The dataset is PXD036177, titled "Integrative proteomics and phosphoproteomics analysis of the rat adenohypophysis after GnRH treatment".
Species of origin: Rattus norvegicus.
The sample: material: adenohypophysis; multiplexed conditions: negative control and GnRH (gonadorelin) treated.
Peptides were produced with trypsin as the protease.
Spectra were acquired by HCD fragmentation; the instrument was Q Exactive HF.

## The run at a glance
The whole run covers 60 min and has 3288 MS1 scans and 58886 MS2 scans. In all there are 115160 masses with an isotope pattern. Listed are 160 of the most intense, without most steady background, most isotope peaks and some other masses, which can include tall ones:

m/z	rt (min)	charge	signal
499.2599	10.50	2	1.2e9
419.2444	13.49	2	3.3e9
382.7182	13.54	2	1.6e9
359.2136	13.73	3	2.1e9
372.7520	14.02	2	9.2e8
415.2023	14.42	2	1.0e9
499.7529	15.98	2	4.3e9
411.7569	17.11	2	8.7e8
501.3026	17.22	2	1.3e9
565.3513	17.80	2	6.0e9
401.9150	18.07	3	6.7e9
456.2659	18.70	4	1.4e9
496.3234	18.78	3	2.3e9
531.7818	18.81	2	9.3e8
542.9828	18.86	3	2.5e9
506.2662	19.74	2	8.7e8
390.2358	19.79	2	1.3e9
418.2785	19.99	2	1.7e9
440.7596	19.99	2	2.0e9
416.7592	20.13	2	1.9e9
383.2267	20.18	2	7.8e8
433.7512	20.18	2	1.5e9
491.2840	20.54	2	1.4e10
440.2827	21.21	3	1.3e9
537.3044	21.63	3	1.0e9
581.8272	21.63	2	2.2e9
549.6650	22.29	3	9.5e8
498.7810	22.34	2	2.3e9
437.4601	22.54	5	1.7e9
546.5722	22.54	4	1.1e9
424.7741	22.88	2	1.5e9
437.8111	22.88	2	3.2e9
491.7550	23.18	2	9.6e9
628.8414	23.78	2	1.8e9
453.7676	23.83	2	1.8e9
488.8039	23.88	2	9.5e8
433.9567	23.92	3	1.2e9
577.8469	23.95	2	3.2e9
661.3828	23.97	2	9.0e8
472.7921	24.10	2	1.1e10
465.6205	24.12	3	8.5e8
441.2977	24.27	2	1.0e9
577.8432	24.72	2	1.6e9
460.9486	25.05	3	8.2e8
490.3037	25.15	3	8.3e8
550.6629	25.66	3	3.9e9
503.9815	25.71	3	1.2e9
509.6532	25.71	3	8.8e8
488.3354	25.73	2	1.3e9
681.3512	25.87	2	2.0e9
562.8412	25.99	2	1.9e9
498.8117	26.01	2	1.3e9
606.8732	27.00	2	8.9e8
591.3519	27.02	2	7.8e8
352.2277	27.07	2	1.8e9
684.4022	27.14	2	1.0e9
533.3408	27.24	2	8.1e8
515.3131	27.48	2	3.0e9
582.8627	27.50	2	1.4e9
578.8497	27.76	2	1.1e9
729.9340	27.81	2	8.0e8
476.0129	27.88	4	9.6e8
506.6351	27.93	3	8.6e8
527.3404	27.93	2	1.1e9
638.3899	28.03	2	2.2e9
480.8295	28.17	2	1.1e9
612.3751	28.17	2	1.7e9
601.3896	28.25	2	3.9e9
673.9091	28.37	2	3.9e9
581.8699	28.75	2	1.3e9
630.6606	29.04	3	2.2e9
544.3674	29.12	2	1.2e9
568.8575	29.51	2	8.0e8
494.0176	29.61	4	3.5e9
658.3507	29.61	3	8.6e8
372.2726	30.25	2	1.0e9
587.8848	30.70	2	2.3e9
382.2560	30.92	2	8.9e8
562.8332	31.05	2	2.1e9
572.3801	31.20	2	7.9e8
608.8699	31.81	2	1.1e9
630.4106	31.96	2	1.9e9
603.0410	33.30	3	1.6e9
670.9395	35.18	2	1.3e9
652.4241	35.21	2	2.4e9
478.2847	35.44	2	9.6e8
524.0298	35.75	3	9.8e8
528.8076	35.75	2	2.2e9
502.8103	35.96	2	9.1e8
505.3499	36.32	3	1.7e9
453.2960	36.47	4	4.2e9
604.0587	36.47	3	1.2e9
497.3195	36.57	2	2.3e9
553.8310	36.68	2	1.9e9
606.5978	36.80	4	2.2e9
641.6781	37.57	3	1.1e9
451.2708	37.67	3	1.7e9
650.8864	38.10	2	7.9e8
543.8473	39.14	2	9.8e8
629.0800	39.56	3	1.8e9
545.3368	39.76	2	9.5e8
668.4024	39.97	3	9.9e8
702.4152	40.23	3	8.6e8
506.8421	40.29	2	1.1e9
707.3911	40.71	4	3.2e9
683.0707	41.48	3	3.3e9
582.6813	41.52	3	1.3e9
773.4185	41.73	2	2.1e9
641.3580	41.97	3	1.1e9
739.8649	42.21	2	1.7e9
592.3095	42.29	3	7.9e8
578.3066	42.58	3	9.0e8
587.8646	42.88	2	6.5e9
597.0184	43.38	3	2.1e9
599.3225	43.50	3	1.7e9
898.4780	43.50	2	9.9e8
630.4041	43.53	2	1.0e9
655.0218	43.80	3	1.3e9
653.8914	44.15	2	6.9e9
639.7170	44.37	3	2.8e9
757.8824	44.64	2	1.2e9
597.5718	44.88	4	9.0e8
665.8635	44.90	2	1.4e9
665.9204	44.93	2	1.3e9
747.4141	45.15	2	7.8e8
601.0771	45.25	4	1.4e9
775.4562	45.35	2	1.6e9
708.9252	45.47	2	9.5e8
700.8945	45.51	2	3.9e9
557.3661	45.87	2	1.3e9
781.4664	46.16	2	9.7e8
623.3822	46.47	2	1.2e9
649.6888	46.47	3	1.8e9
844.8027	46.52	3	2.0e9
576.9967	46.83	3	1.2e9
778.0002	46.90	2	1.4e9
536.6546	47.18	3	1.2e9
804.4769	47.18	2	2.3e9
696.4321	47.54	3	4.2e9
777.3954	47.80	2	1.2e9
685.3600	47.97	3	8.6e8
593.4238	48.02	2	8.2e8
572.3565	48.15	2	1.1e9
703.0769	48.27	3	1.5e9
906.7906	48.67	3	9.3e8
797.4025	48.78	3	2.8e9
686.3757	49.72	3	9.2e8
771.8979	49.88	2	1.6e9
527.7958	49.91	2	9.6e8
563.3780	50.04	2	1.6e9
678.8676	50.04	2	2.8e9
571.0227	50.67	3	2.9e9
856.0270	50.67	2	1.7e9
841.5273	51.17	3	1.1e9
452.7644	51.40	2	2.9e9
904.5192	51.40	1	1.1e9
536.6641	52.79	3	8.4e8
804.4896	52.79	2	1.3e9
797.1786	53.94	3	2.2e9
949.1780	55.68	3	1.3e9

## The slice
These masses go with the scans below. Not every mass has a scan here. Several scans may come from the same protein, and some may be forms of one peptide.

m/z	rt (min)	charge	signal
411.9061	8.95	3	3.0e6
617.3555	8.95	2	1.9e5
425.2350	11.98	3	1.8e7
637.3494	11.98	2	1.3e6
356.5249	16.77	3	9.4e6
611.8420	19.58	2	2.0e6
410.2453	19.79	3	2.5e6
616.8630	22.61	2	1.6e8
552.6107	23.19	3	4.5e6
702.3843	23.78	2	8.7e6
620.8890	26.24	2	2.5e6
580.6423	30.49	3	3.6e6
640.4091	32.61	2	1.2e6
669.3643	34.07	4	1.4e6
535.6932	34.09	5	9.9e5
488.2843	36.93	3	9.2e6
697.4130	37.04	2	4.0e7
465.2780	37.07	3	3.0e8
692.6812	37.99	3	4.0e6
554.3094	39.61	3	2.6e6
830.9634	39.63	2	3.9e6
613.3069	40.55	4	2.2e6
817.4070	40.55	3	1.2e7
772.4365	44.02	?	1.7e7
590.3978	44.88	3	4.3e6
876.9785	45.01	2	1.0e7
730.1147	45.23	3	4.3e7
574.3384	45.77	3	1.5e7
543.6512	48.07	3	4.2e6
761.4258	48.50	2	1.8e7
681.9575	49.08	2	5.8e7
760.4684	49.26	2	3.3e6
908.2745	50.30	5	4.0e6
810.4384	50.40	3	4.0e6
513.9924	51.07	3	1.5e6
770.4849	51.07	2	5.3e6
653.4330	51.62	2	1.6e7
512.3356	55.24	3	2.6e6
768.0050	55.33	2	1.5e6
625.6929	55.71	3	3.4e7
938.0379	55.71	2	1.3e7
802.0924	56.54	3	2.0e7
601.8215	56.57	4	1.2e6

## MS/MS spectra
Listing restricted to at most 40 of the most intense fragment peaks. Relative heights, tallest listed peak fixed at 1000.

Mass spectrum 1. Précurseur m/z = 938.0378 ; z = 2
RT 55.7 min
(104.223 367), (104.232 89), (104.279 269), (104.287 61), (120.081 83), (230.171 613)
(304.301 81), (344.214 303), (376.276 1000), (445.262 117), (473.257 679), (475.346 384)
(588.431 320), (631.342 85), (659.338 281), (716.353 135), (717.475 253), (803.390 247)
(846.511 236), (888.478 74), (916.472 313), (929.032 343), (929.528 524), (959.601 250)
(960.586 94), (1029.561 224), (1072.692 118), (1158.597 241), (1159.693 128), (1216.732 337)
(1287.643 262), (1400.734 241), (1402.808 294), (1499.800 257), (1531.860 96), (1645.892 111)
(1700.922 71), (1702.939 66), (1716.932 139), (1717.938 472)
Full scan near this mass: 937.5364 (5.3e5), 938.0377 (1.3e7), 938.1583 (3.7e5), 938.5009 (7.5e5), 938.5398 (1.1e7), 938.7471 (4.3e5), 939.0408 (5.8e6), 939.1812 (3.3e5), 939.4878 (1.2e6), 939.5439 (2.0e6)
Assignment: [TMT6plex]-NEWGSLLEELVK[TMT6plex], probability 99%
Source protein: ATP-dependent 6-phosphofructokinase, liver type (Pfkl, P30835)
What each peak is: tag ion at 230.17; b1 at 344.21; y1 at 376.28; a2 at 445.26; b2 at 473.26; y2 at 475.35; y3 at 588.43; a3 at 631.34; b3 at 659.34; b4 at 716.35; y4 at 717.48; b5 at 803.39; y5 at 846.51; a6 at 888.48; b6 at 916.47; precursor-H2O++ at 929.03; precursor-NH3++ at 929.53; y6 at 959.60; b7 at 1029.56; y7 at 1072.69; b8 at 1158.60; y9 at 1216.73; b9 at 1287.64; b10 at 1400.73; y10 at 1402.81; b11 at 1499.80; y11 at 1531.86

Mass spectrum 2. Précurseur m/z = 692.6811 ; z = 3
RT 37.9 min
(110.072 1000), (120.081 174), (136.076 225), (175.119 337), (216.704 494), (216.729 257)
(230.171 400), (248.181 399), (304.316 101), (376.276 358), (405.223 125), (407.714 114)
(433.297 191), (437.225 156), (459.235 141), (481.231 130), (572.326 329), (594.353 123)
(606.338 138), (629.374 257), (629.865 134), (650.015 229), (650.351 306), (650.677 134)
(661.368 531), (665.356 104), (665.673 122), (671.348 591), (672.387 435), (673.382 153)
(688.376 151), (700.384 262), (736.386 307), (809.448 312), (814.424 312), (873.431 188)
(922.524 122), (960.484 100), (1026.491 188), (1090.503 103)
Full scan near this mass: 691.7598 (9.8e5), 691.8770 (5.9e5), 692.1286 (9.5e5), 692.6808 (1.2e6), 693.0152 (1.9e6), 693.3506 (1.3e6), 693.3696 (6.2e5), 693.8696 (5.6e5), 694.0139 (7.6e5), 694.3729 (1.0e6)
Assignment: [TMT6plex]-DGGLQNM[Oxidation]ELHGMIM[Oxidation]LR, probability 50% or [TMT6plex]-DGGLQNM[Oxidation]ELHGM[Oxidation]IMLR, probability 45%
Source protein: Coatomer subunit delta (Arcn1, Q66H80)
What each peak is, assuming the first: H immonium at 110.07; y1 at 175.12; tag ion at 230.17; y7-CH4SO++ at 405.22; y7++ at 437.23; b3 at 459.24; b4 at 572.33; precursor-CH4SO+++ at 671.35; a5 at 672.39; b5 at 700.38; y6 at 736.39; y7-CH4SO at 809.45; b6 at 814.42; y7 at 873.43; y8-CH4SO at 922.52; b8 at 1090.50

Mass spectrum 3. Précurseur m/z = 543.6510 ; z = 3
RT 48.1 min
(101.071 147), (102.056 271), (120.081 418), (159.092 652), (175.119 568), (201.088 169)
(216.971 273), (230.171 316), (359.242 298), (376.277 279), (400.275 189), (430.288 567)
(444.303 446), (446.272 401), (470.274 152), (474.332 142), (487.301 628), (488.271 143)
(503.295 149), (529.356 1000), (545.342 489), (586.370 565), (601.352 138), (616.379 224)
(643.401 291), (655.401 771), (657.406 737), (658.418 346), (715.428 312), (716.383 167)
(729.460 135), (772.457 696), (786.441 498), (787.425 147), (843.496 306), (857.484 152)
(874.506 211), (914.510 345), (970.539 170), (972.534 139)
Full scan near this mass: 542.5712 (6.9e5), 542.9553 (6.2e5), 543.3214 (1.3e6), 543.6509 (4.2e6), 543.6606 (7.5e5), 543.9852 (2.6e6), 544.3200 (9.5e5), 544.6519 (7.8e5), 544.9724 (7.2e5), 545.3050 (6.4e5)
Assignment: [TMT6plex]-SLVWGAEAVQALR, probability 99%
Source protein: tRNA-splicing endonuclease subunit Sen34 (Tsen34, A0ABK0L8H2)
What each peak is: Q immonium at 101.07; E immonium at 102.06; W immonium at 159.09; y1 at 175.12; internal-AE at 201.09; tag ion at 230.17; y3 at 359.24; b2 at 430.29; y4-NH3 at 470.27; y4 at 487.30; b3 at 529.36; y5 at 586.37; y6 at 657.41; b5 at 772.46; y7 at 786.44; b6 at 843.50; y8 at 857.48; y9 at 914.51; b7 at 972.53

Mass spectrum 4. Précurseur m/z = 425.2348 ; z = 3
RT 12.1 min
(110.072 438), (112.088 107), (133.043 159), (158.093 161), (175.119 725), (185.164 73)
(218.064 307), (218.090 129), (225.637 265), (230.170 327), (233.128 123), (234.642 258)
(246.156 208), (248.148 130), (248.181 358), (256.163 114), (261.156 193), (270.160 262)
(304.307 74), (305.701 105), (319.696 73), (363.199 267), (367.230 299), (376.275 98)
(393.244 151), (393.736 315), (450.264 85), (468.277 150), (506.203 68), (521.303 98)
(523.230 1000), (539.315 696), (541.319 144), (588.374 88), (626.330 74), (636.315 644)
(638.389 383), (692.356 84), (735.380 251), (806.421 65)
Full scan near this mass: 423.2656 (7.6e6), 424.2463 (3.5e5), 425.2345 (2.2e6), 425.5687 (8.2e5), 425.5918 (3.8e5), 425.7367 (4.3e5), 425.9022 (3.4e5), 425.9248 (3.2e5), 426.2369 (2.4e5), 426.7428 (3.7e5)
Assignment: [TMT6plex]-HTAVIC[Carbamidomethyl]TSR, probability 99%
Source protein: Trafficking protein particle complex subunit 8 (Trappc8, F1M9W9)
What each peak is: H immonium at 110.07; R-NH3 immonium at 112.09; C(cam) immonium at 133.04; y1-NH3 at 158.09; y1 at 175.12; b2-H2O++ at 225.64; tag ion at 230.17; b2++ at 234.64; b3-H2O++ at 261.16; b3++ at 270.16; b4++ at 319.70; y3 at 363.20; b1 at 367.23; b2-H2O at 450.26; b2 at 468.28; y4-NH3 at 506.20; b3-H2O at 521.30; y4 at 523.23; b3 at 539.32; y5 at 636.32; b4 at 638.39; y6 at 735.38; y7 at 806.42

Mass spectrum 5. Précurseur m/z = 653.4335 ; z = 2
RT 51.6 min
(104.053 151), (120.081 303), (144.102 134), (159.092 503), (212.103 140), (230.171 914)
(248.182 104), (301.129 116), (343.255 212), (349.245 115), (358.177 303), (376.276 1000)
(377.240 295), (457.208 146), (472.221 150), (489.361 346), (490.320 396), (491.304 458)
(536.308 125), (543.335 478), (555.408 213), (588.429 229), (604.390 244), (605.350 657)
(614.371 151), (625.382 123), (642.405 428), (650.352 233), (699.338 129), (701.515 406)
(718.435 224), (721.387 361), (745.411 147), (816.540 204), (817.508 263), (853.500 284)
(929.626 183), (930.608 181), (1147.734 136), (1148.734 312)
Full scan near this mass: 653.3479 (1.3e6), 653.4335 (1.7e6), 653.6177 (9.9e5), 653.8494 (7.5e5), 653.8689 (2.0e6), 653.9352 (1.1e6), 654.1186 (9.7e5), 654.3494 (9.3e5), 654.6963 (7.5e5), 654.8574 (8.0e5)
Assignment: [TMT6plex]-FLDIVLK[TMT6plex], probability 55% or [TMT6plex]-FIDIVLK[TMT6plex], probability 40%
Source protein: FRAS1 related extracellular matrix 2 (Frem2, D3ZG74)
What each peak is, assuming the first: F immonium at 120.08; tag ion at 230.17; a1 at 349.25; y1 at 376.28; b1 at 377.24; y2 at 489.36; b2 at 490.32; y3 at 588.43; b3 at 605.35; y4 at 701.52; b4 at 718.44; y5 at 816.54; b5 at 817.51; y6 at 929.63

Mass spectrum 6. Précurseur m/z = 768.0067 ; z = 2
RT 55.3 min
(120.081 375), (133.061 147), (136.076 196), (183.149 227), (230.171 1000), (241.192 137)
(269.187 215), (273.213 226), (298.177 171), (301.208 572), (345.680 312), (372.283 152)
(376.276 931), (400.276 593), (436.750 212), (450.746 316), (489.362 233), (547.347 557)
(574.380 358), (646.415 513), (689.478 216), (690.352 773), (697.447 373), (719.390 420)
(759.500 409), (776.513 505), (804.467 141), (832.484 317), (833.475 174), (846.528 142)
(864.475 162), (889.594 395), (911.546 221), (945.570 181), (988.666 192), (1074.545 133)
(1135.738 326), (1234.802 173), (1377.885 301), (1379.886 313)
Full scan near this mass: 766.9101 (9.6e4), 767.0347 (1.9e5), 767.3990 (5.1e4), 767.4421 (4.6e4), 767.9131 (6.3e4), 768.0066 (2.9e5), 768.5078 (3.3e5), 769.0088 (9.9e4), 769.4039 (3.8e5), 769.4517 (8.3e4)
Assignment: [TMT6plex]-AVFVLSSLLK[TMT6plex], probability 99%
Source protein: Sec1 family domain containing 2 (Scfd2, Q5U2R9)
What each peak is: F immonium at 120.08; tag ion at 230.17; a1 at 273.21; b1 at 301.21; a2 at 372.28; y1 at 376.28; b2 at 400.28; y2 at 489.36; b3 at 547.35; b4 at 646.42; y4 at 689.48; b5 at 759.50; y5 at 776.51; b6 at 846.53; y6 at 889.59; y7 at 988.67; y8 at 1135.74; y9 at 1234.80

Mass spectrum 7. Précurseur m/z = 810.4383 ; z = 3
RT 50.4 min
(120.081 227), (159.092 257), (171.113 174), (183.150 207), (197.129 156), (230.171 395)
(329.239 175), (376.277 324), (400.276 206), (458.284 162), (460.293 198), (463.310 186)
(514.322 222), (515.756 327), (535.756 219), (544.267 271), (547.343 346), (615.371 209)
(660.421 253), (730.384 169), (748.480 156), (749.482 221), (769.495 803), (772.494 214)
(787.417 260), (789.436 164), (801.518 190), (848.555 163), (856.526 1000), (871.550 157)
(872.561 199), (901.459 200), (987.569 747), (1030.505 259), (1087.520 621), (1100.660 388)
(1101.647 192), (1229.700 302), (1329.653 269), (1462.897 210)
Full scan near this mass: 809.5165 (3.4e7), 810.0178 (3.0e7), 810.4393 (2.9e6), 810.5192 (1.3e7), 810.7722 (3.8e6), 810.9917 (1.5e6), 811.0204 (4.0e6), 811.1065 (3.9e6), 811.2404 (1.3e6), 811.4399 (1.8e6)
Assignment: [TMT6plex]-AVNTN[Deamidated]GNEGLELMSPIVTIAR, probability 98%
Source protein: FRAS1 related extracellular matrix 2 (Frem2, D3ZG74)
What each peak is: internal-GL at 171.11; tag ion at 230.17; b2 at 400.28; y4 at 460.29; b3 at 514.32; b4 at 615.37; y7 at 769.50; b6 at 787.42; y8 at 856.53; b7 at 901.46; y9 at 987.57; b8 at 1030.51; b9 at 1087.52; y10 at 1100.66; y11 at 1229.70; b11 at 1329.65

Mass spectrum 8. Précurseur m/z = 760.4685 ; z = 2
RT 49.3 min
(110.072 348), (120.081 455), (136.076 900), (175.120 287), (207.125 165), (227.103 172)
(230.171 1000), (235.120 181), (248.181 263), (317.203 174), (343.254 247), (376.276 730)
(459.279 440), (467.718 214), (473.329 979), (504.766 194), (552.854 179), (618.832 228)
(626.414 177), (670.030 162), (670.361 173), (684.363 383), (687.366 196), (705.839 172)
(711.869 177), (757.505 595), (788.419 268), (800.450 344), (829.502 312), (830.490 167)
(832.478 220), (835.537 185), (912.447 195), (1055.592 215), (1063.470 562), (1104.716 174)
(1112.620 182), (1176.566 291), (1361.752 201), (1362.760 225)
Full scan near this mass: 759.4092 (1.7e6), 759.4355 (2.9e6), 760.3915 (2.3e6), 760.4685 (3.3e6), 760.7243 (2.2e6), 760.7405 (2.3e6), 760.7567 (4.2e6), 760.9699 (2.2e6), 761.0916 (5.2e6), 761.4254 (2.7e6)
Assignment: [TMT6plex]-LNFLDQIAK[TMT6plex], probability 65%
Source protein: Lysine-specific demethylase 5B (Kdm5b, A0A0G2K3N6), if the peptide is right
What each peak is: F immonium at 120.08; tag ion at 230.17; b1 at 343.25; y1 at 376.28; b5 at 832.48; b7-H2O at 1055.59

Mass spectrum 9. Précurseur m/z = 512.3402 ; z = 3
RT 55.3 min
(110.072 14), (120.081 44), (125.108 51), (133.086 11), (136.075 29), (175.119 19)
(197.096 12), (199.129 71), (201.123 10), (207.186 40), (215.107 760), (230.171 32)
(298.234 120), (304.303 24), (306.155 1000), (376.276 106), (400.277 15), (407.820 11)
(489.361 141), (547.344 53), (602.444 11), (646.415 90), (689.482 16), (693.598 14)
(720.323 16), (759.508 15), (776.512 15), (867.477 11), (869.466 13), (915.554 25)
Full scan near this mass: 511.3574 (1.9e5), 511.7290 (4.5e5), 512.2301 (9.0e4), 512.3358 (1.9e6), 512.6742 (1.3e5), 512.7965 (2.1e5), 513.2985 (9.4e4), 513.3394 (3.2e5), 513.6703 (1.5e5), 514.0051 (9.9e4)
The same neutral mass as scan 6, in a different charge state and at about the same time. Recurring here: scan 6's b2, b3, b4, b5, y1, y2, y4 and y5.
Assignment: [TMT6plex]-AVFVLSSLLK[TMT6plex], probability 99%
Source protein: Sec1 family domain containing 2 (Scfd2, Q5U2R9)
What each peak is: F immonium at 120.08; tag ion at 230.17; y1 at 376.28; b2 at 400.28; y2 at 489.36; b3 at 547.34; y3 at 602.44; b4 at 646.42; y4 at 689.48; b5 at 759.51; y5 at 776.51; b7-H2O at 915.55

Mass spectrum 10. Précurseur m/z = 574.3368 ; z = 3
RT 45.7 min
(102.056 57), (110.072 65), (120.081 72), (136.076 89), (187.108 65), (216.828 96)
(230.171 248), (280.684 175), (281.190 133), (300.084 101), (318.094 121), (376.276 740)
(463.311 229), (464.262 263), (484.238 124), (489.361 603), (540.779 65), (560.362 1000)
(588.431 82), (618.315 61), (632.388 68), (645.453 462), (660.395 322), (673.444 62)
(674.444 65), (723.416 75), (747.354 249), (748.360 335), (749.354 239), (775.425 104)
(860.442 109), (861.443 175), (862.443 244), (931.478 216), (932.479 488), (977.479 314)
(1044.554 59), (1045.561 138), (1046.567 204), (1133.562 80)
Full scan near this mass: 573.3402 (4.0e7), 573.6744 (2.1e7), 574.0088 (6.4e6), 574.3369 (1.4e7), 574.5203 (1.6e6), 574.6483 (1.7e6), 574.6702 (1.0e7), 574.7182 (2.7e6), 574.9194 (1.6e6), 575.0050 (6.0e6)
Assignment: [TMT6plex]-SFPVN[Deamidated]SDVGVLK[TMT6plex], probability 99%
Source protein: Coatomer subunit delta (Arcn1, Q66H80)
What each peak is: F immonium at 120.08; tag ion at 230.17; internal-N[Deamidated]SD-H2O at 300.08; internal-N[Deamidated]SD at 318.09; y1 at 376.28; y2 at 489.36; y3 at 588.43; y4 at 645.45; b4 at 660.40; b5 at 775.43; b6 at 862.44; b7 at 977.48; b9 at 1133.56

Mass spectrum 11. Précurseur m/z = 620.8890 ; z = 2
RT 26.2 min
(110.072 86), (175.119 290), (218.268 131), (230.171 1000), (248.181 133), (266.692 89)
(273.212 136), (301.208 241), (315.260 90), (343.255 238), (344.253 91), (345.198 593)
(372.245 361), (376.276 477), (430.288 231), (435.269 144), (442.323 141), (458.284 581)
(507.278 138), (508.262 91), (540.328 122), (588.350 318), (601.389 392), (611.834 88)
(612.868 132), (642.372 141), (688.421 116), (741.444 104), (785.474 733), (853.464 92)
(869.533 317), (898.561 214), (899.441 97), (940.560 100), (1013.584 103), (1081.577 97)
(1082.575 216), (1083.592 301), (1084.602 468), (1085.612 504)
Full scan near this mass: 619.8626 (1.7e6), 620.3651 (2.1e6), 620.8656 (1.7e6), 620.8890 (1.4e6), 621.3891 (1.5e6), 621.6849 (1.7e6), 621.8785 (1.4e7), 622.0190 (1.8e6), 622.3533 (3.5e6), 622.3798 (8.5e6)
Assignment: [TMT6plex]-AAPGELPK[TMT6plex], probability 85%
Source protein: Kinesin-like protein KIF3C (Kif3c, O55165)
What each peak is: tag ion at 230.17; a1 at 273.21; b1 at 301.21; a2 at 344.25; b2 at 372.25; y1 at 376.28; y6++ at 435.27; y6 at 869.53; y7 at 940.56
Probably mixed in: [TMT6plex]-DLPSPQK[TMT6plex] (2+), giving b2 at 458.28; y3 at 601.39; y4 at 688.42; y5 at 785.47; y6 at 898.56

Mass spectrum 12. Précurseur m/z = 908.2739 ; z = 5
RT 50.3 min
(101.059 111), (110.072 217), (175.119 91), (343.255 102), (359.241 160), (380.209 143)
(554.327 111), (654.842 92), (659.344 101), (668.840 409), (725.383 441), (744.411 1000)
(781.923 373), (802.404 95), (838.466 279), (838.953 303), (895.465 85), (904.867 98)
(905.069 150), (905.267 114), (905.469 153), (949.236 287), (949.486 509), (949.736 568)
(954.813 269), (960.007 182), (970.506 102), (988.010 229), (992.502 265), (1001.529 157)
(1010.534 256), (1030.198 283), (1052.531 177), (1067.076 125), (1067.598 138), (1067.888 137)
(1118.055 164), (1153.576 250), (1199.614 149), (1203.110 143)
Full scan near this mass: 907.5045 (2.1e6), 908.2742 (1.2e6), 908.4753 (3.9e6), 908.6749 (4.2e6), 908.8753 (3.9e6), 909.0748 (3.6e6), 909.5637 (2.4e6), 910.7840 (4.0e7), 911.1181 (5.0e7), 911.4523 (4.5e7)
Assignment: [TMT6plex]-LSQADPETQHLIIGADTIVAMEGQIMGK[TMT6plex]PC[Carbamidomethyl]DREDALR, probability 99%
Source protein: Acetylserotonin O-methyltransferase-like (Asmtl, D4AA35)
What each peak is: H immonium at 110.07; y1 at 175.12; b1 at 343.26; y3 at 359.24; y6++ at 380.21; b10++ at 668.84; b11++ at 725.38; b5 at 744.41; b12++ at 781.92; y19+++ at 802.40; b13++ at 838.47; y13++ at 895.47; precursor-NH3^5 at 904.87; precursor-NH3^5 isotope at 905.07; precursor-NH3^5 2nd isotope at 905.27; precursor-NH3^5 3rd isotope at 905.47; y24+++ at 954.81; b16++ at 960.01; b7 at 970.51; y15++ at 988.01; y25+++ at 992.50; b17-H2O++ at 1001.53; b17++ at 1010.53; y26+++ at 1030.20; y16++ at 1052.53; b18++ at 1067.08; y27+++ at 1067.89; y17++ at 1118.06; y18++ at 1153.58; b9 at 1199.61; y19++ at 1203.11

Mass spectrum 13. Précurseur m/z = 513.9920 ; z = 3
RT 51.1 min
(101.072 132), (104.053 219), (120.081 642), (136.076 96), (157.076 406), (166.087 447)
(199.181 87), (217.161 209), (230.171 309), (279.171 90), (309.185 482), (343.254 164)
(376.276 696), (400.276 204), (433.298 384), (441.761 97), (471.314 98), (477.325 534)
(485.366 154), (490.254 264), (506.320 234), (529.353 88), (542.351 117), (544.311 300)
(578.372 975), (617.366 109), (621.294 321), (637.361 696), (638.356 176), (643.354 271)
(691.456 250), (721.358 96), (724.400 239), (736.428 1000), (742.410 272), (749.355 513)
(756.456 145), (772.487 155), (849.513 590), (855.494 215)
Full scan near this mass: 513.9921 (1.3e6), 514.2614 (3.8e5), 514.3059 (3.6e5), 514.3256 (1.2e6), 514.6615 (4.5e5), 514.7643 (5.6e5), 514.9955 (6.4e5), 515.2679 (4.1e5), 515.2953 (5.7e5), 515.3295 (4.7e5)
Assignment: [TMT6plex]-LYMVLITTK[TMT6plex], probability 99%
Source protein: Coatomer subunit delta (Arcn1, Q66H80)
What each peak is: M immonium at 104.05; Y immonium at 136.08; tag ion at 230.17; b1 at 343.25; y1 at 376.28; y2 at 477.33; b2 at 506.32; y3 at 578.37; b3 at 637.36; y4 at 691.46; b4 at 736.43; b5 at 849.51

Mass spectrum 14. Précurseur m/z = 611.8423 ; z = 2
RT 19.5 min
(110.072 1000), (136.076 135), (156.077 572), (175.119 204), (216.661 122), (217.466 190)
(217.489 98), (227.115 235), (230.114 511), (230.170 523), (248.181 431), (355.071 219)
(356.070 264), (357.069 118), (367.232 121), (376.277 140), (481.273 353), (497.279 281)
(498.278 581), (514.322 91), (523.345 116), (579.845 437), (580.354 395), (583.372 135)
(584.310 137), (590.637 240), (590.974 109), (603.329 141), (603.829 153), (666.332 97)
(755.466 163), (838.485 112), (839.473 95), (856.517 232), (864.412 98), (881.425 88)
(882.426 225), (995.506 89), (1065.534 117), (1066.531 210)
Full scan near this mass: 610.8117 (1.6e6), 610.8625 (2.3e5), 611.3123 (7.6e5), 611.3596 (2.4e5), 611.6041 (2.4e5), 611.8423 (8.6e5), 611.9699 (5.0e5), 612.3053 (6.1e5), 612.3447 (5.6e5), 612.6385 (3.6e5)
Assignment: [TMT6plex]-GVQLQTHPN, probability 35%
Source protein: Coatomer subunit delta (Arcn1, Q66H80), if the peptide is right
What each peak is: H immonium at 110.07; y2 at 230.11; tag ion at 230.17; b3 at 514.32; precursor-NH3++ at 603.33; precursor-NH3++ isotope at 603.83; b5 at 755.47; b6-NH3 at 839.47; b6 at 856.52

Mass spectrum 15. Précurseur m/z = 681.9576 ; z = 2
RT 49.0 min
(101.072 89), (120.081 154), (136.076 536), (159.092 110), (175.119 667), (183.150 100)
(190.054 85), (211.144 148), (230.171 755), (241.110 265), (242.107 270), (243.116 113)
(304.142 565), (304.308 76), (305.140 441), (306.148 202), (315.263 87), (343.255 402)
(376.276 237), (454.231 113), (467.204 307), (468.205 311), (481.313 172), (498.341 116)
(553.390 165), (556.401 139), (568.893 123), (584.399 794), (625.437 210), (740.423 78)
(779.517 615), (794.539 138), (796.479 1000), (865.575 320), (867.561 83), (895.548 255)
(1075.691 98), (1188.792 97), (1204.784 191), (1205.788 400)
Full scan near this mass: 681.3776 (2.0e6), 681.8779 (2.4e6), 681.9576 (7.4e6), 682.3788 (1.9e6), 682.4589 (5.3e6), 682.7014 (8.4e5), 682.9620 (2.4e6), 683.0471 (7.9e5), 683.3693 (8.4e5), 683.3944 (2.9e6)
Assignment: [Acetyl]-ALK[TMT6plex]PLAPLLR, probability 99%
Source protein: Acetylserotonin O-methyltransferase-like (Asmtl, D4AA35)
What each peak is: y1 at 175.12; tag ion at 230.17; y4-NH3 at 481.31; y4 at 498.34; a3 at 556.40; y8++ at 568.89; b3 at 584.40; y9++ at 625.44; y7 at 779.52; b5 at 794.54; b6 at 865.58; b9 at 1188.79

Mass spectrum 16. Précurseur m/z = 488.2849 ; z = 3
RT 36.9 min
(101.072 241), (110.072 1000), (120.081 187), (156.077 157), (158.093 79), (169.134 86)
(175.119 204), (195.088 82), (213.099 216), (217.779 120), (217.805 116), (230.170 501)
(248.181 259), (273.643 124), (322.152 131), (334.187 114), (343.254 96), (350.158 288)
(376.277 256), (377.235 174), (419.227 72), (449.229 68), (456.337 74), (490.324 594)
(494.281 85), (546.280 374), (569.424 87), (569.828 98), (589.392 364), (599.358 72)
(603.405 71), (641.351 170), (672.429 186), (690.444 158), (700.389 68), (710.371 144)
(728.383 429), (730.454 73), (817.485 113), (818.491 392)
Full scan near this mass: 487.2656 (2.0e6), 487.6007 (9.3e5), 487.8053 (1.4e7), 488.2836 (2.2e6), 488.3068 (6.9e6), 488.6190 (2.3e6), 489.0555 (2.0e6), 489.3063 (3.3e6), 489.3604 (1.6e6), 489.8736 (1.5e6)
Assignment: [TMT6plex]-FIVTQVPVHGH, probability 99%
Source protein: FRAS1 related extracellular matrix 2 (Frem2, D3ZG74)
What each peak is: Q immonium at 101.07; H immonium at 110.07; F immonium at 120.08; y1 at 156.08; y2-H2O at 195.09; y2 at 213.10; tag ion at 230.17; y5++ at 273.64; internal-PVH at 334.19; y3 at 350.16; y4 at 449.23; b2 at 490.32; y5 at 546.28; b3 at 589.39; b4-H2O at 672.43; b4 at 690.44; b5 at 818.49

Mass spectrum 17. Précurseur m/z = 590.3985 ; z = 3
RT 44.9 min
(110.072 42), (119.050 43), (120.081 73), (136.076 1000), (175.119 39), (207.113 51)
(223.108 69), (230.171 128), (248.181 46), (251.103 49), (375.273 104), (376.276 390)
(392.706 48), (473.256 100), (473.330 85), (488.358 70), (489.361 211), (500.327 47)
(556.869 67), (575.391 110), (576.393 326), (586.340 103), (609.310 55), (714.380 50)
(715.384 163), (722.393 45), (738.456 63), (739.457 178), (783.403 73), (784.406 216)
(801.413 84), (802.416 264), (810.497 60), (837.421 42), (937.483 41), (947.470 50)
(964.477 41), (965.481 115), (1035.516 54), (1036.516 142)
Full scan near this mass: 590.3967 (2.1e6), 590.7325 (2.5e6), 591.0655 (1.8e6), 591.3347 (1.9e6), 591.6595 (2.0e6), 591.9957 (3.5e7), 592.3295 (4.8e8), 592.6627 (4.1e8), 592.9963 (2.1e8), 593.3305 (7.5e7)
Assignment: [TMT6plex]-AK[TMT6plex]PLMLIAPK[TMT6plex], probability 50%
Source protein: Activity-dependent neuroprotector homeobox protein (Adnp, Q9JKL8), if the peptide is right
What each peak is: tag ion at 230.17; y1 at 376.28; y2 at 473.33; b5++ at 500.33; b6++ at 556.87

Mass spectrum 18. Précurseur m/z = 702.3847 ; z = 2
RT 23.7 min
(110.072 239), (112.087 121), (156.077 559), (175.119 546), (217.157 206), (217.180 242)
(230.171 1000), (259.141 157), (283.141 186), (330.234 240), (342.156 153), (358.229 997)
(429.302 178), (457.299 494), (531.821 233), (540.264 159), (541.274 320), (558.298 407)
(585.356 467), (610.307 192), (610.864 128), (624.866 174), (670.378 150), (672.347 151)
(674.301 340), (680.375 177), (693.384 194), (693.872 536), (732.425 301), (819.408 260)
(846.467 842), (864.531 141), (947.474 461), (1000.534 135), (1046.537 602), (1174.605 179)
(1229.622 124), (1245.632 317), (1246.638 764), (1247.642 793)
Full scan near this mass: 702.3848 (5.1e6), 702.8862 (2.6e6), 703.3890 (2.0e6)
Assignment: [TMT6plex]-QVQFNPGQTR, probability 99%
Source protein: FRAS1 related extracellular matrix 2 (Frem2, D3ZG74)
What each peak is: R-NH3 immonium at 112.09; y1 at 175.12; tag ion at 230.17; y2-NH3 at 259.14; internal-PGQ at 283.14; a1 at 330.23; b1 at 358.23; a2 at 429.30; b2 at 457.30; y5-NH3 at 541.27; y5 at 558.30; b3 at 585.36; y6 at 672.35; precursor-H2O++ at 693.38; precursor-NH3++ at 693.87; b4 at 732.43; y7 at 819.41; b5 at 846.47; y8 at 947.47; b7 at 1000.53; y9 at 1046.54

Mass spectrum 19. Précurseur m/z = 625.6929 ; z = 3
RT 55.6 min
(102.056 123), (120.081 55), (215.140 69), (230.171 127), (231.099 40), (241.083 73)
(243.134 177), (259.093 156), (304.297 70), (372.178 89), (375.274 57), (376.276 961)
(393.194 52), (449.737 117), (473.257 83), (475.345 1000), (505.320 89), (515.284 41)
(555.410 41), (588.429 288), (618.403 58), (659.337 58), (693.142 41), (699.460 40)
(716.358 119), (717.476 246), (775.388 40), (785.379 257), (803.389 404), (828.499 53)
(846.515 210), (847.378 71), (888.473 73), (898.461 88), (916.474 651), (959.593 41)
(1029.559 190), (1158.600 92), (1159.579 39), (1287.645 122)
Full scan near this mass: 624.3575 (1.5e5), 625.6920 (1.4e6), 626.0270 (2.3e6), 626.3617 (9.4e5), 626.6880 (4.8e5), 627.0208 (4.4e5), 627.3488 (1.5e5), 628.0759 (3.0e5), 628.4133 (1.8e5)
Same neutral mass as scan 1, in a different charge state and at about the same time. The peaks in common include that scan's b8, b9, y1, y2, y3, y4, y5 and y6.
Assignment: [TMT6plex]-NEWGSLLEELVK[TMT6plex], probability 99%
Source protein: ATP-dependent 6-phosphofructokinase, liver type (Pfkl, P30835)
What each peak is: E immonium at 102.06; internal-LE-CO at 215.14; tag ion at 230.17; internal-EE-CO at 231.10; internal-EE-H2O at 241.08; internal-LE at 243.13; internal-EE at 259.09; internal-LEE at 372.18; y1 at 376.28; b2 at 473.26; y2 at 475.35; y3 at 588.43; b3 at 659.34; y4-H2O at 699.46; b4 at 716.36; y4 at 717.48; b5-H2O at 785.38; b5 at 803.39; y5-H2O at 828.50; y5 at 846.52; b6-H2O at 898.46; b6 at 916.47; y6 at 959.59; b7 at 1029.56; b8 at 1158.60; b9 at 1287.65

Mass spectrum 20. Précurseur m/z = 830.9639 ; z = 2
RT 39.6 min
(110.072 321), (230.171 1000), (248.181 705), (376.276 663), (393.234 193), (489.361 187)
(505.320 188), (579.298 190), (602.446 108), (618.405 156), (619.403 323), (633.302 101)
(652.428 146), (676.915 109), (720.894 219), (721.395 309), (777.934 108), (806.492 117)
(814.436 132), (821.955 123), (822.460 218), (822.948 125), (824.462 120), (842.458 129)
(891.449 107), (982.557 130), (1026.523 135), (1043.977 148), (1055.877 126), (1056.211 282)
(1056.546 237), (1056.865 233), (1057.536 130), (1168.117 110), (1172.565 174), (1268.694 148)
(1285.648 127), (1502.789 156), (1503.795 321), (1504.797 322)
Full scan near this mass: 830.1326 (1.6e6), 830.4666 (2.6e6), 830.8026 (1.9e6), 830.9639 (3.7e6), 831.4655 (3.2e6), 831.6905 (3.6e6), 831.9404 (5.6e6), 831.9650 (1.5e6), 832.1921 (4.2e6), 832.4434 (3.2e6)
Assignment: [TMT6plex]-YGTQGC[Carbamidomethyl]YLLK[TMT6plex], probability 99%
Source protein: Trafficking protein particle complex subunit 8 (Trappc8, F1M9W9)
What each peak is: tag ion at 230.17; y1 at 376.28; b1 at 393.23; y2 at 489.36; y3 at 602.45; precursor-H2O++ at 821.96; precursor-H2O++ isotope at 822.46; y6 at 982.56; b8 at 1172.57; y9 at 1268.69; b9 at 1285.65

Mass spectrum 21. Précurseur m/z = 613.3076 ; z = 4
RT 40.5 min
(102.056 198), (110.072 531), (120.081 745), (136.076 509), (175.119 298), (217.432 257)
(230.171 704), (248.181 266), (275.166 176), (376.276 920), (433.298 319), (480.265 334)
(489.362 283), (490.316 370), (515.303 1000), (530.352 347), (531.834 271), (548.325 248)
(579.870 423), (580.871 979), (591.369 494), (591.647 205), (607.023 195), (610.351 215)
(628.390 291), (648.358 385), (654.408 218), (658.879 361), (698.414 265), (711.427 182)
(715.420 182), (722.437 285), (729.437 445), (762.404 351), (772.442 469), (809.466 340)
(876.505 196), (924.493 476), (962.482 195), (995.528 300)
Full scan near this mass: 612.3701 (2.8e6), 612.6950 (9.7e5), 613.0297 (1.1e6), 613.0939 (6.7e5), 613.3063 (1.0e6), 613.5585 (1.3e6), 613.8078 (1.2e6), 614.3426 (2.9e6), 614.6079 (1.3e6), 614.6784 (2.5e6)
Assignment: [TMT6plex]-YSPANAEYGC[Carbamidomethyl]LADSPSLLHR, probability 90%
Source protein: FRAS1 related extracellular matrix 2 (Frem2, D3ZG74)
What each peak is: E immonium at 102.06; H immonium at 110.07; Y immonium at 136.08; y1 at 175.12; tag ion at 230.17; b2 at 480.27; internal-PSLLH at 548.33; b4 at 648.36; y6 at 722.44; b5 at 762.40; y7 at 809.47; y8 at 924.49; b7 at 962.48; y9 at 995.53

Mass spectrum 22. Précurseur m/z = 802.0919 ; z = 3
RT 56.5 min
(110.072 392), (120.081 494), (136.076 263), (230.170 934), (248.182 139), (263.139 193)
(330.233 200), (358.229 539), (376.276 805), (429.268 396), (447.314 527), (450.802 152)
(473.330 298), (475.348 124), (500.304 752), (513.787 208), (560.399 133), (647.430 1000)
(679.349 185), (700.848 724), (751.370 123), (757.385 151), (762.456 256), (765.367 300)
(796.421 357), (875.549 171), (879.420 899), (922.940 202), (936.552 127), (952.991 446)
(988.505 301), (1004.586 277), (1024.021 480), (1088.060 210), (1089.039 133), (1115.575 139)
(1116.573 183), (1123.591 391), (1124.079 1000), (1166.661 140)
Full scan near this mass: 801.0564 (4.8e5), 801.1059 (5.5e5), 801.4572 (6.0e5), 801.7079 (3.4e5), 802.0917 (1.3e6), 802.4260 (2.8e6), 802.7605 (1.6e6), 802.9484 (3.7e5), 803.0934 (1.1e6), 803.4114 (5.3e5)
Assignment: [TMT6plex]-QAAPC[Carbamidomethyl]VLFFDELDSIAK[TMT6plex] with a sodium ion in place of a proton (+21.982 Da) (unlocalised), probability 90%
Source protein: Transitional endoplasmic reticulum ATPase (Vcp, P46462)
What each peak is: F immonium at 120.08; tag ion at 230.17; a1 at 330.23; b1 at 358.23; y1 at 376.28; b2 at 429.27; y2 at 447.31; b3 at 500.30; y3 at 560.40; y4 at 647.43; b5 at 757.39; y5 at 762.46; precursor-NH3+++ at 796.42; y6 at 875.55; y14++ at 952.99; y15++ at 988.51; y7 at 1004.59; y16++ at 1024.02; y8-H2O at 1123.59

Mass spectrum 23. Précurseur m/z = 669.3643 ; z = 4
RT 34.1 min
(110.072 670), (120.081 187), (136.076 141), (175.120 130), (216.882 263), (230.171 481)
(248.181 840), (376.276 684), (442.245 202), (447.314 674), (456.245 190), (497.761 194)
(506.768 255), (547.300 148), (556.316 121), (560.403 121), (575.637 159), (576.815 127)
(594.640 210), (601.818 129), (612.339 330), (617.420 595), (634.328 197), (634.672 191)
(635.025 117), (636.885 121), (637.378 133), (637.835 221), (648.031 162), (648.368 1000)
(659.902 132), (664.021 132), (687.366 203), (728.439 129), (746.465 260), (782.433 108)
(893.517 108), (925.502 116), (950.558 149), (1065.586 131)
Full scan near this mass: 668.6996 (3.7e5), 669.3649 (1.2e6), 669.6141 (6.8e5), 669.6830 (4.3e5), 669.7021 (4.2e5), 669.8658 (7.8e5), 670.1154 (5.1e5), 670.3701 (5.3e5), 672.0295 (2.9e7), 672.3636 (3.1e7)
Assignment: [TMT6plex]-TGISEGHTVYVVHDGFEGLAK[TMT6plex], probability 99%
Source protein: ATP-dependent 6-phosphofructokinase, liver type (Pfkl, P30835)
What each peak is: H immonium at 110.07; F immonium at 120.08; Y immonium at 136.08; tag ion at 230.17; y1 at 376.28; y2 at 447.31; b7++ at 456.25; b8-H2O++ at 497.76; b8++ at 506.77; b9-H2O++ at 547.30; y3 at 560.40; b14+++ at 575.64; b15+++ at 594.64; y9++ at 601.82; y4 at 617.42; b10++ at 637.84; b11++ at 687.37; y5-H2O at 728.44; y5 at 746.47; y12++ at 782.43; y6 at 893.52; y7 at 950.56; y8 at 1065.59

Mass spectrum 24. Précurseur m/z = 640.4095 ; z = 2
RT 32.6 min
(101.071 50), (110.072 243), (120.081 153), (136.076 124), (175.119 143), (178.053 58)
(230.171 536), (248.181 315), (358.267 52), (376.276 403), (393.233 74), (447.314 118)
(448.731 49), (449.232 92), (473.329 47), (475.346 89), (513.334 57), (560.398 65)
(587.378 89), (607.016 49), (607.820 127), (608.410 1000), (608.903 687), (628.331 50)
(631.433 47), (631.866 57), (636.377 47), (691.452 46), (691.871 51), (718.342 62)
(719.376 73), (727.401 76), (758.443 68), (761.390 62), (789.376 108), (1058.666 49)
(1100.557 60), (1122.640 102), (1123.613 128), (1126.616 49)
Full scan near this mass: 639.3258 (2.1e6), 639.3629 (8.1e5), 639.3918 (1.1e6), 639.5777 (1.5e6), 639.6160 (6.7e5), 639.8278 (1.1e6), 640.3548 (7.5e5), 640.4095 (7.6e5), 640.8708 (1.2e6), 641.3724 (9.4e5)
Assignment: [TMT6plex]-M[Oxidation]VLITTK[TMT6plex], probability 80% or [TMT6plex]-M[Oxidation]VIITTK[TMT6plex], probability 10%
Source protein: Coatomer subunit delta (Arcn1, Q66H80)
What each peak is, assuming the first: tag ion at 230.17; y1-H2O at 358.27; y1 at 376.28; precursor-CH4SO++ at 608.41; y4 at 691.45

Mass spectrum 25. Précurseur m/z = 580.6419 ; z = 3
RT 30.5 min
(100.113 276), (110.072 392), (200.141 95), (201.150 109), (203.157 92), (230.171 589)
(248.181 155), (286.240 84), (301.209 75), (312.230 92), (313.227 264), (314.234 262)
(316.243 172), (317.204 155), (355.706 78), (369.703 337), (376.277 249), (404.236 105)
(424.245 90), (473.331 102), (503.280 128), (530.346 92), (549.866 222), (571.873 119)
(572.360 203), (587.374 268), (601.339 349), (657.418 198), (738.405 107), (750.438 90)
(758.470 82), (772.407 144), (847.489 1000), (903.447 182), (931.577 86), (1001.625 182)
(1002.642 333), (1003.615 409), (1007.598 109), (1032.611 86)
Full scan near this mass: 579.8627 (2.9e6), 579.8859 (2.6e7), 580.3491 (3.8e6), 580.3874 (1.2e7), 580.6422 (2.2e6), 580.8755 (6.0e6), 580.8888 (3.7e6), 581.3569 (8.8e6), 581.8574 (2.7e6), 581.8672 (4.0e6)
Assignment: [TMT6plex]-EIEHVMNLGNQAR, probability 90%
Source protein: Kinesin-like protein KIF3C (Kif3c, O55165)
What each peak is: H immonium at 110.07; tag ion at 230.17; b4++ at 369.70; b3 at 601.34; b4 at 738.41; y7 at 772.41; y8 at 903.45

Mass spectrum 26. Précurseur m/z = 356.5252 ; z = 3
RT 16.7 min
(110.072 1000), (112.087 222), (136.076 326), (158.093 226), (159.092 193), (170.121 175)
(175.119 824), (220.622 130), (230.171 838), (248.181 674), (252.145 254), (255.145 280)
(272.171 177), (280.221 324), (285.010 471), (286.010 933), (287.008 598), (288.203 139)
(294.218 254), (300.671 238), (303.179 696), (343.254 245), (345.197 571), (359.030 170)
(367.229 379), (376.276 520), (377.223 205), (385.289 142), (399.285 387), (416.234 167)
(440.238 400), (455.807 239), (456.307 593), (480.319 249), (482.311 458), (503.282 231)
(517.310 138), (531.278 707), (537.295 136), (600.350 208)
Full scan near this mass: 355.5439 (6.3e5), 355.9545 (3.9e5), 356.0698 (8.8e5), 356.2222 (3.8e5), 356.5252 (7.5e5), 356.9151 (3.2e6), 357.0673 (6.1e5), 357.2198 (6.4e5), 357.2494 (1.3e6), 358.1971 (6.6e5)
Assignment: [TMT6plex]-DWPHAGR, probability 98%
Source protein: tRNA-splicing endonuclease subunit Sen34 (Tsen34, A0ABK0L8H2)
What each peak is: H immonium at 110.07; R-NH3 immonium at 112.09; y1-NH3 at 158.09; W immonium at 159.09; y1 at 175.12; y4++ at 220.62; tag ion at 230.17; y3 at 303.18; b1 at 345.20; y4 at 440.24; a2 at 503.28; b2 at 531.28; y5 at 537.30

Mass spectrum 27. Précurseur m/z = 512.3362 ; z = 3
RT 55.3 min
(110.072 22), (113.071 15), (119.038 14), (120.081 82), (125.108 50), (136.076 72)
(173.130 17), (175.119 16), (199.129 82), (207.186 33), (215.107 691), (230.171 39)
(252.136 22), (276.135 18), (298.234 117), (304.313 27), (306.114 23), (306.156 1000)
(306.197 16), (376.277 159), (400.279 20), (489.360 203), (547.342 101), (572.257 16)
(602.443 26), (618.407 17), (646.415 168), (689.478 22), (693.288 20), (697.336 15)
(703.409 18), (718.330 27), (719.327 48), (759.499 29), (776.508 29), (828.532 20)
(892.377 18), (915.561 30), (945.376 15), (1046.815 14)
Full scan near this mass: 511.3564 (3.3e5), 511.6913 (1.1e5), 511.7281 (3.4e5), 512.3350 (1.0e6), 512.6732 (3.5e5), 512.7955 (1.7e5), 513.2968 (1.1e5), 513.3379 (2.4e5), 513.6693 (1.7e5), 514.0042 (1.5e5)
Same precursor as scan 9 and at about the same time. Recurring here: scan 9's b3, b4, b5, y1, y2, y3, y4 and y5.
Assignment: [TMT6plex]-AVFVLSSLLK[TMT6plex], probability 90%
Source protein: Sec1 family domain containing 2 (Scfd2, Q5U2R9)
What each peak is: F immonium at 120.08; tag ion at 230.17; y1 at 376.28; b2 at 400.28; y2 at 489.36; b3 at 547.34; y3 at 602.44; b4 at 646.42; y4 at 689.48; b5 at 759.50; y5 at 776.51; b7-H2O at 915.56

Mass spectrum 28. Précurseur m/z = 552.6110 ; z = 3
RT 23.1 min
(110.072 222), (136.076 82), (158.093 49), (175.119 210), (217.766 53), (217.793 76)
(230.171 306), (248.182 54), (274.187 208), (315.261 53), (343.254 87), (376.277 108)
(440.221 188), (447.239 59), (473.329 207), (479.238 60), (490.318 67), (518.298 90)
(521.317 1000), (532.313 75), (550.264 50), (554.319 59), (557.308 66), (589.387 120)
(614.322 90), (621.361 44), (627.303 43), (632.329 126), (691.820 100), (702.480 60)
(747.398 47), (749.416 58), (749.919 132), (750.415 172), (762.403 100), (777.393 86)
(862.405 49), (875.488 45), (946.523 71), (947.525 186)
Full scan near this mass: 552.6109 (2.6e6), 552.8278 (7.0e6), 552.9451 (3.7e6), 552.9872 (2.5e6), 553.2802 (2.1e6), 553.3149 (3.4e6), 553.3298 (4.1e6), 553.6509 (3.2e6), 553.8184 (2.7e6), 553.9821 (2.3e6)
Assignment: [TMT6plex]-RFAC[Carbamidomethyl]DYGPGEVR, probability 99%
Source protein: FRAS1 related extracellular matrix 2 (Frem2, D3ZG74)
What each peak is: Y immonium at 136.08; y1-NH3 at 158.09; y1 at 175.12; tag ion at 230.17; y2 at 274.19; b5++ at 440.22; b7++ at 550.26; y5 at 557.31; y6 at 614.32; b9++ at 627.30; b10++ at 691.82; y7 at 777.39; b5-NH3 at 862.41

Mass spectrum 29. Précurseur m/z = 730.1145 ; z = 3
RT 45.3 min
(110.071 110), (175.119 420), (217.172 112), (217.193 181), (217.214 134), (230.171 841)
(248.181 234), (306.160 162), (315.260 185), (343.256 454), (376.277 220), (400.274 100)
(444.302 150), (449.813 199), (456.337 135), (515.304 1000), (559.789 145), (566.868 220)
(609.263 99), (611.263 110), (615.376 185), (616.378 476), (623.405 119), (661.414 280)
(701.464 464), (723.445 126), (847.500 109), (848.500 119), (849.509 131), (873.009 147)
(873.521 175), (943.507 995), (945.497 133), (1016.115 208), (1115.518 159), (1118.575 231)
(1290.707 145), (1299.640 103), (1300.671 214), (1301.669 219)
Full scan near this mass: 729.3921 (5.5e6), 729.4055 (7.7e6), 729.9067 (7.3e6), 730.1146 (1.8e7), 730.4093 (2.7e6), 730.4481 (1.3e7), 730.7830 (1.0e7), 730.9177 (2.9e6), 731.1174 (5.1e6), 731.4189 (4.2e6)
Assignment: [TMT6plex]-TLPK[TMT6plex]PHLEAIVENLR, probability 90%
Source protein: ATP-dependent 6-phosphofructokinase, liver type (Pfkl, P30835)
What each peak is: H immonium at 110.07; y1 at 175.12; tag ion at 230.17; b2 at 444.30; b4++ at 449.81; b6++ at 566.87; b7++ at 623.41; b9++ at 723.45; y13++ at 873.01; y8 at 943.51; y11 at 1290.71

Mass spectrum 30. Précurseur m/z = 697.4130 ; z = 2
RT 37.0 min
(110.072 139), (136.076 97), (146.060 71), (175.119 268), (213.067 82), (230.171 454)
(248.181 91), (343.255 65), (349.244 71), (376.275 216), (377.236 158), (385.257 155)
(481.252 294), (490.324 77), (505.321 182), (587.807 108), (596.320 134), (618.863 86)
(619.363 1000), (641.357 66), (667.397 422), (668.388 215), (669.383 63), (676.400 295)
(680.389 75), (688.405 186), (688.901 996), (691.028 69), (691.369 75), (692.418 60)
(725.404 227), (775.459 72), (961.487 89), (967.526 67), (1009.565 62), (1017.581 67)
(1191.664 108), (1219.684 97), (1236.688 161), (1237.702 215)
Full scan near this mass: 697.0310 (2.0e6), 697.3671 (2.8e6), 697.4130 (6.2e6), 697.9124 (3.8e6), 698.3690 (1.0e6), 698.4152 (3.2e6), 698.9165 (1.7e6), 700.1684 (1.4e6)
Assignment: [TMT6plex]-FLEAYRPIR, probability 90%
Source protein: Transitional endoplasmic reticulum ATPase (Vcp, P46462)
What each peak is: Y immonium at 136.08; y1 at 175.12; tag ion at 230.17; a1 at 349.24; b1 at 377.24; y3 at 385.26; b2 at 490.32; b3 at 619.36; precursor-H2O++ at 688.41; precursor-NH3++ at 688.90; y6 at 775.46; b6 at 1009.57; y8 at 1017.58; b8 at 1219.68

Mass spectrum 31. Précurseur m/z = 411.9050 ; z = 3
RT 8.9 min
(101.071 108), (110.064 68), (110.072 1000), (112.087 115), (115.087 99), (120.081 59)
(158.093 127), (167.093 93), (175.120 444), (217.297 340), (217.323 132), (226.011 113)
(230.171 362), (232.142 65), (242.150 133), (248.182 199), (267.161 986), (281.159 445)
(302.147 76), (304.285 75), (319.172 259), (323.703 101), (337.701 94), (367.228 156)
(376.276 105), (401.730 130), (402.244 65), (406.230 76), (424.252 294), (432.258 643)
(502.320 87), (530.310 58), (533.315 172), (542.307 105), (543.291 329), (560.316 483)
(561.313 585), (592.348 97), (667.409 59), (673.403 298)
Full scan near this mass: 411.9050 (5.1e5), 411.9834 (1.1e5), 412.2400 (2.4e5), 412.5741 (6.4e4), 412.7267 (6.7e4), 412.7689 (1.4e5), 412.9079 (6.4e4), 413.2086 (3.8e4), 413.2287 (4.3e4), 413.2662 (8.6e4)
Assignment: [TMT6plex]-HGHLQISGR, probability 99%
Source protein: FRAS1 related extracellular matrix 2 (Frem2, D3ZG74)
What each peak is: Q immonium at 101.07; H immonium at 110.07; R-NH3 immonium at 112.09; y1-NH3 at 158.09; y1 at 175.12; tag ion at 230.17; y2 at 232.14; internal-LQ at 242.15; b3++ at 281.16; y3-NH3 at 302.15; y3 at 319.17; b4++ at 337.70; b1 at 367.23; b5++ at 401.73; precursor-NH3+++ at 406.23; b2 at 424.25; y4 at 432.26; a3 at 533.32; y5-H2O at 542.31; y5 at 560.32; b3 at 561.31; y6 at 673.40

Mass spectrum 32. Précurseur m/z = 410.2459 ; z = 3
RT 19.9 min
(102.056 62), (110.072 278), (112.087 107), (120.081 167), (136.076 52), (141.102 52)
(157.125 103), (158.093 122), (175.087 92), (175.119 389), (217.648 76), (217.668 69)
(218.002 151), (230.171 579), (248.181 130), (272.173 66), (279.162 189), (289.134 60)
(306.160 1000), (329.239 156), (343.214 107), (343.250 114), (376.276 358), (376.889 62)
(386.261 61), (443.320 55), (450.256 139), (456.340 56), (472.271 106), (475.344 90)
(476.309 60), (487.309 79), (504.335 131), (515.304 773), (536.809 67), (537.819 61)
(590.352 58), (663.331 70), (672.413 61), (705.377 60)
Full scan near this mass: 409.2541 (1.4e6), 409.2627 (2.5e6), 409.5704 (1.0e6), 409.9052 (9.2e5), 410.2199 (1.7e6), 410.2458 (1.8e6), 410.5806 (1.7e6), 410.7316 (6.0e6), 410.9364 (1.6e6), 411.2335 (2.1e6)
Assignment: [TMT6plex]-LLSEERPR, probability 75%
Source protein: Lysine-specific demethylase 5B (Kdm5b, A0A0G2K3N6), if the peptide is right
What each peak is: E immonium at 102.06; R-NH3 immonium at 112.09; y1-NH3 at 158.09; y1 at 175.12; tag ion at 230.17; y2 at 272.17; y4++ at 279.16; b1 at 343.25; b2 at 456.34; b4 at 672.41

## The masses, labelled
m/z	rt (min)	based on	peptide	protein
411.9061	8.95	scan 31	[TMT6plex]-HGHLQISGR	Frem2
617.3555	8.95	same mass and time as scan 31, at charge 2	[TMT6plex]-HGHLQISGR	Frem2
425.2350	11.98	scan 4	[TMT6plex]-HTAVIC[Carbamidomethyl]TSR	Trappc8
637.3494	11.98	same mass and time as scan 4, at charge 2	[TMT6plex]-HTAVIC[Carbamidomethyl]TSR	Trappc8
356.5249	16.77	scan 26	[TMT6plex]-DWPHAGR	Tsen34
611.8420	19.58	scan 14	[TMT6plex]-GVQLQTHPN (only a guess)	Arcn1, if the peptide is right
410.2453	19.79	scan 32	[TMT6plex]-LLSEERPR (uncertain)	Kdm5b, if the peptide is right
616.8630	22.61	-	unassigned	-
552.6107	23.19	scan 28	[TMT6plex]-RFAC[Carbamidomethyl]DYGPGEVR	Frem2
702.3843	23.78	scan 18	[TMT6plex]-QVQFNPGQTR	Frem2
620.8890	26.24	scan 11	[TMT6plex]-AAPGELPK[TMT6plex]	Kif3c
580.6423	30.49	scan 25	[TMT6plex]-EIEHVMNLGNQAR	Kif3c
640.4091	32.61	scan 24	[TMT6plex]-M[Oxidation]VLITTK[TMT6plex] (I or L uncertain)	Arcn1
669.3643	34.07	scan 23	[TMT6plex]-TGISEGHTVYVVHDGFEGLAK[TMT6plex]	Pfkl
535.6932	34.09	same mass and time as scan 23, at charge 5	[TMT6plex]-TGISEGHTVYVVHDGFEGLAK[TMT6plex]	Pfkl
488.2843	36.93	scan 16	[TMT6plex]-FIVTQVPVHGH	Frem2
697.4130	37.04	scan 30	[TMT6plex]-FLEAYRPIR	Vcp
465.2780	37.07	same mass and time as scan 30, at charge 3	[TMT6plex]-FLEAYRPIR	Vcp
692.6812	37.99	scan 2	[TMT6plex]-DGGLQNM[Oxidation]ELHGMIM[Oxidation]LR (site uncertain)	Arcn1
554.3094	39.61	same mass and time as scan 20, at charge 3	[TMT6plex]-YGTQGC[Carbamidomethyl]YLLK[TMT6plex]	Trappc8
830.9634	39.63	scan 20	[TMT6plex]-YGTQGC[Carbamidomethyl]YLLK[TMT6plex]	Trappc8
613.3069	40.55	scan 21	[TMT6plex]-YSPANAEYGC[Carbamidomethyl]LADSPSLLHR	Frem2
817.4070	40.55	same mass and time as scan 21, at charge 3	[TMT6plex]-YSPANAEYGC[Carbamidomethyl]LADSPSLLHR	Frem2
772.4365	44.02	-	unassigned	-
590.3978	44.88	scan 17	[TMT6plex]-AK[TMT6plex]PLMLIAPK[TMT6plex] (uncertain)	Adnp, if the peptide is right
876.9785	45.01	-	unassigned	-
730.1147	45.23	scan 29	[TMT6plex]-TLPK[TMT6plex]PHLEAIVENLR	Pfkl
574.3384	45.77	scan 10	[TMT6plex]-SFPVN[Deamidated]SDVGVLK[TMT6plex]	Arcn1
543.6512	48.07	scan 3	[TMT6plex]-SLVWGAEAVQALR	Tsen34
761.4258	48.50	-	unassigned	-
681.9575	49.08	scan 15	[Acetyl]-ALK[TMT6plex]PLAPLLR	Asmtl
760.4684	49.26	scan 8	[TMT6plex]-LNFLDQIAK[TMT6plex] (uncertain)	Kdm5b, if the peptide is right
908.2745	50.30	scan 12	[TMT6plex]-LSQADPETQHLIIGADTIVAMEGQIMGK[TMT6plex]PC[Carbamidomethyl]DREDALR	Asmtl
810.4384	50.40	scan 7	[TMT6plex]-AVNTN[Deamidated]GNEGLELMSPIVTIAR	Frem2
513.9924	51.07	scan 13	[TMT6plex]-LYMVLITTK[TMT6plex]	Arcn1
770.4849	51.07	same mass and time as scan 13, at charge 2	[TMT6plex]-LYMVLITTK[TMT6plex]	Arcn1
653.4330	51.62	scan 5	[TMT6plex]-FLDIVLK[TMT6plex] (I or L uncertain)	Frem2
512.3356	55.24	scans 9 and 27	[TMT6plex]-AVFVLSSLLK[TMT6plex]	Scfd2
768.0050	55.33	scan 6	[TMT6plex]-AVFVLSSLLK[TMT6plex]	Scfd2
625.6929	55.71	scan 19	[TMT6plex]-NEWGSLLEELVK[TMT6plex]	Pfkl
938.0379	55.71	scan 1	[TMT6plex]-NEWGSLLEELVK[TMT6plex]	Pfkl
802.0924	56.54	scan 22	[TMT6plex]-QAAPC[Carbamidomethyl]VLFFDELDSIAK[TMT6plex] with a sodium ion in place of a proton (+21.982 Da) (unlocalised)	Vcp
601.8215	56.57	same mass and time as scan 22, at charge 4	[TMT6plex]-QAAPC[Carbamidomethyl]VLFFDELDSIAK[TMT6plex], carrying a sodium ion in place of a proton (+21.982 Da) at an undetermined site	Vcp

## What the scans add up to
- Scans 1, 19, 23 and 29: 3 peptides of ATP-dependent 6-phosphofructokinase, liver type (Pfkl, P30835). These scans cover residues 130-141, 424-444 and 471-485 of its 780 residues.
- Scans 2, 10, 13 and 24: 4 peptides of Coatomer subunit delta (Arcn1, Q66H80). These scans cover residues 64-72, 289-304 and 352-363 of its 511 residues. Scan 14 may belong here too.
- Scans 3 and 26: 2 peptides of tRNA-splicing endonuclease subunit Sen34 (Tsen34, A0ABK0L8H2). These scans cover residues 28-40 and 227-233 of its 329 residues.
- Scans 4 and 20: 2 peptides of Trafficking protein particle complex subunit 8 (Trappc8, F1M9W9). These scans cover residues 218-227 and 1074-1082 of its 1440 residues.
- Scans 5, 7, 16, 18, 21, 28 and 31: 7 peptides of FRAS1 related extracellular matrix 2 (Frem2, D3ZG74). These scans cover residues 183-194, 927-935, 1623-1633, 1839-1845, 1878-1887, 2537-2557 and 2983-3002 of its 3224 residues.
- Scans 11 and 25: 2 peptides of Kinesin-like protein KIF3C (Kif3c, O55165). These scans cover residues 49-56 and 190-202 of its 796 residues.
- Scans 12 and 15: 2 peptides of Acetylserotonin O-methyltransferase-like (Asmtl, D4AA35). These scans cover residues 2-11 and 73-109 of its 226 residues.
- Scans 22 and 30: 2 peptides of Transitional endoplasmic reticulum ATPase (Vcp, P46462). These scans cover residues 139-147 and 568-584 of its 806 residues.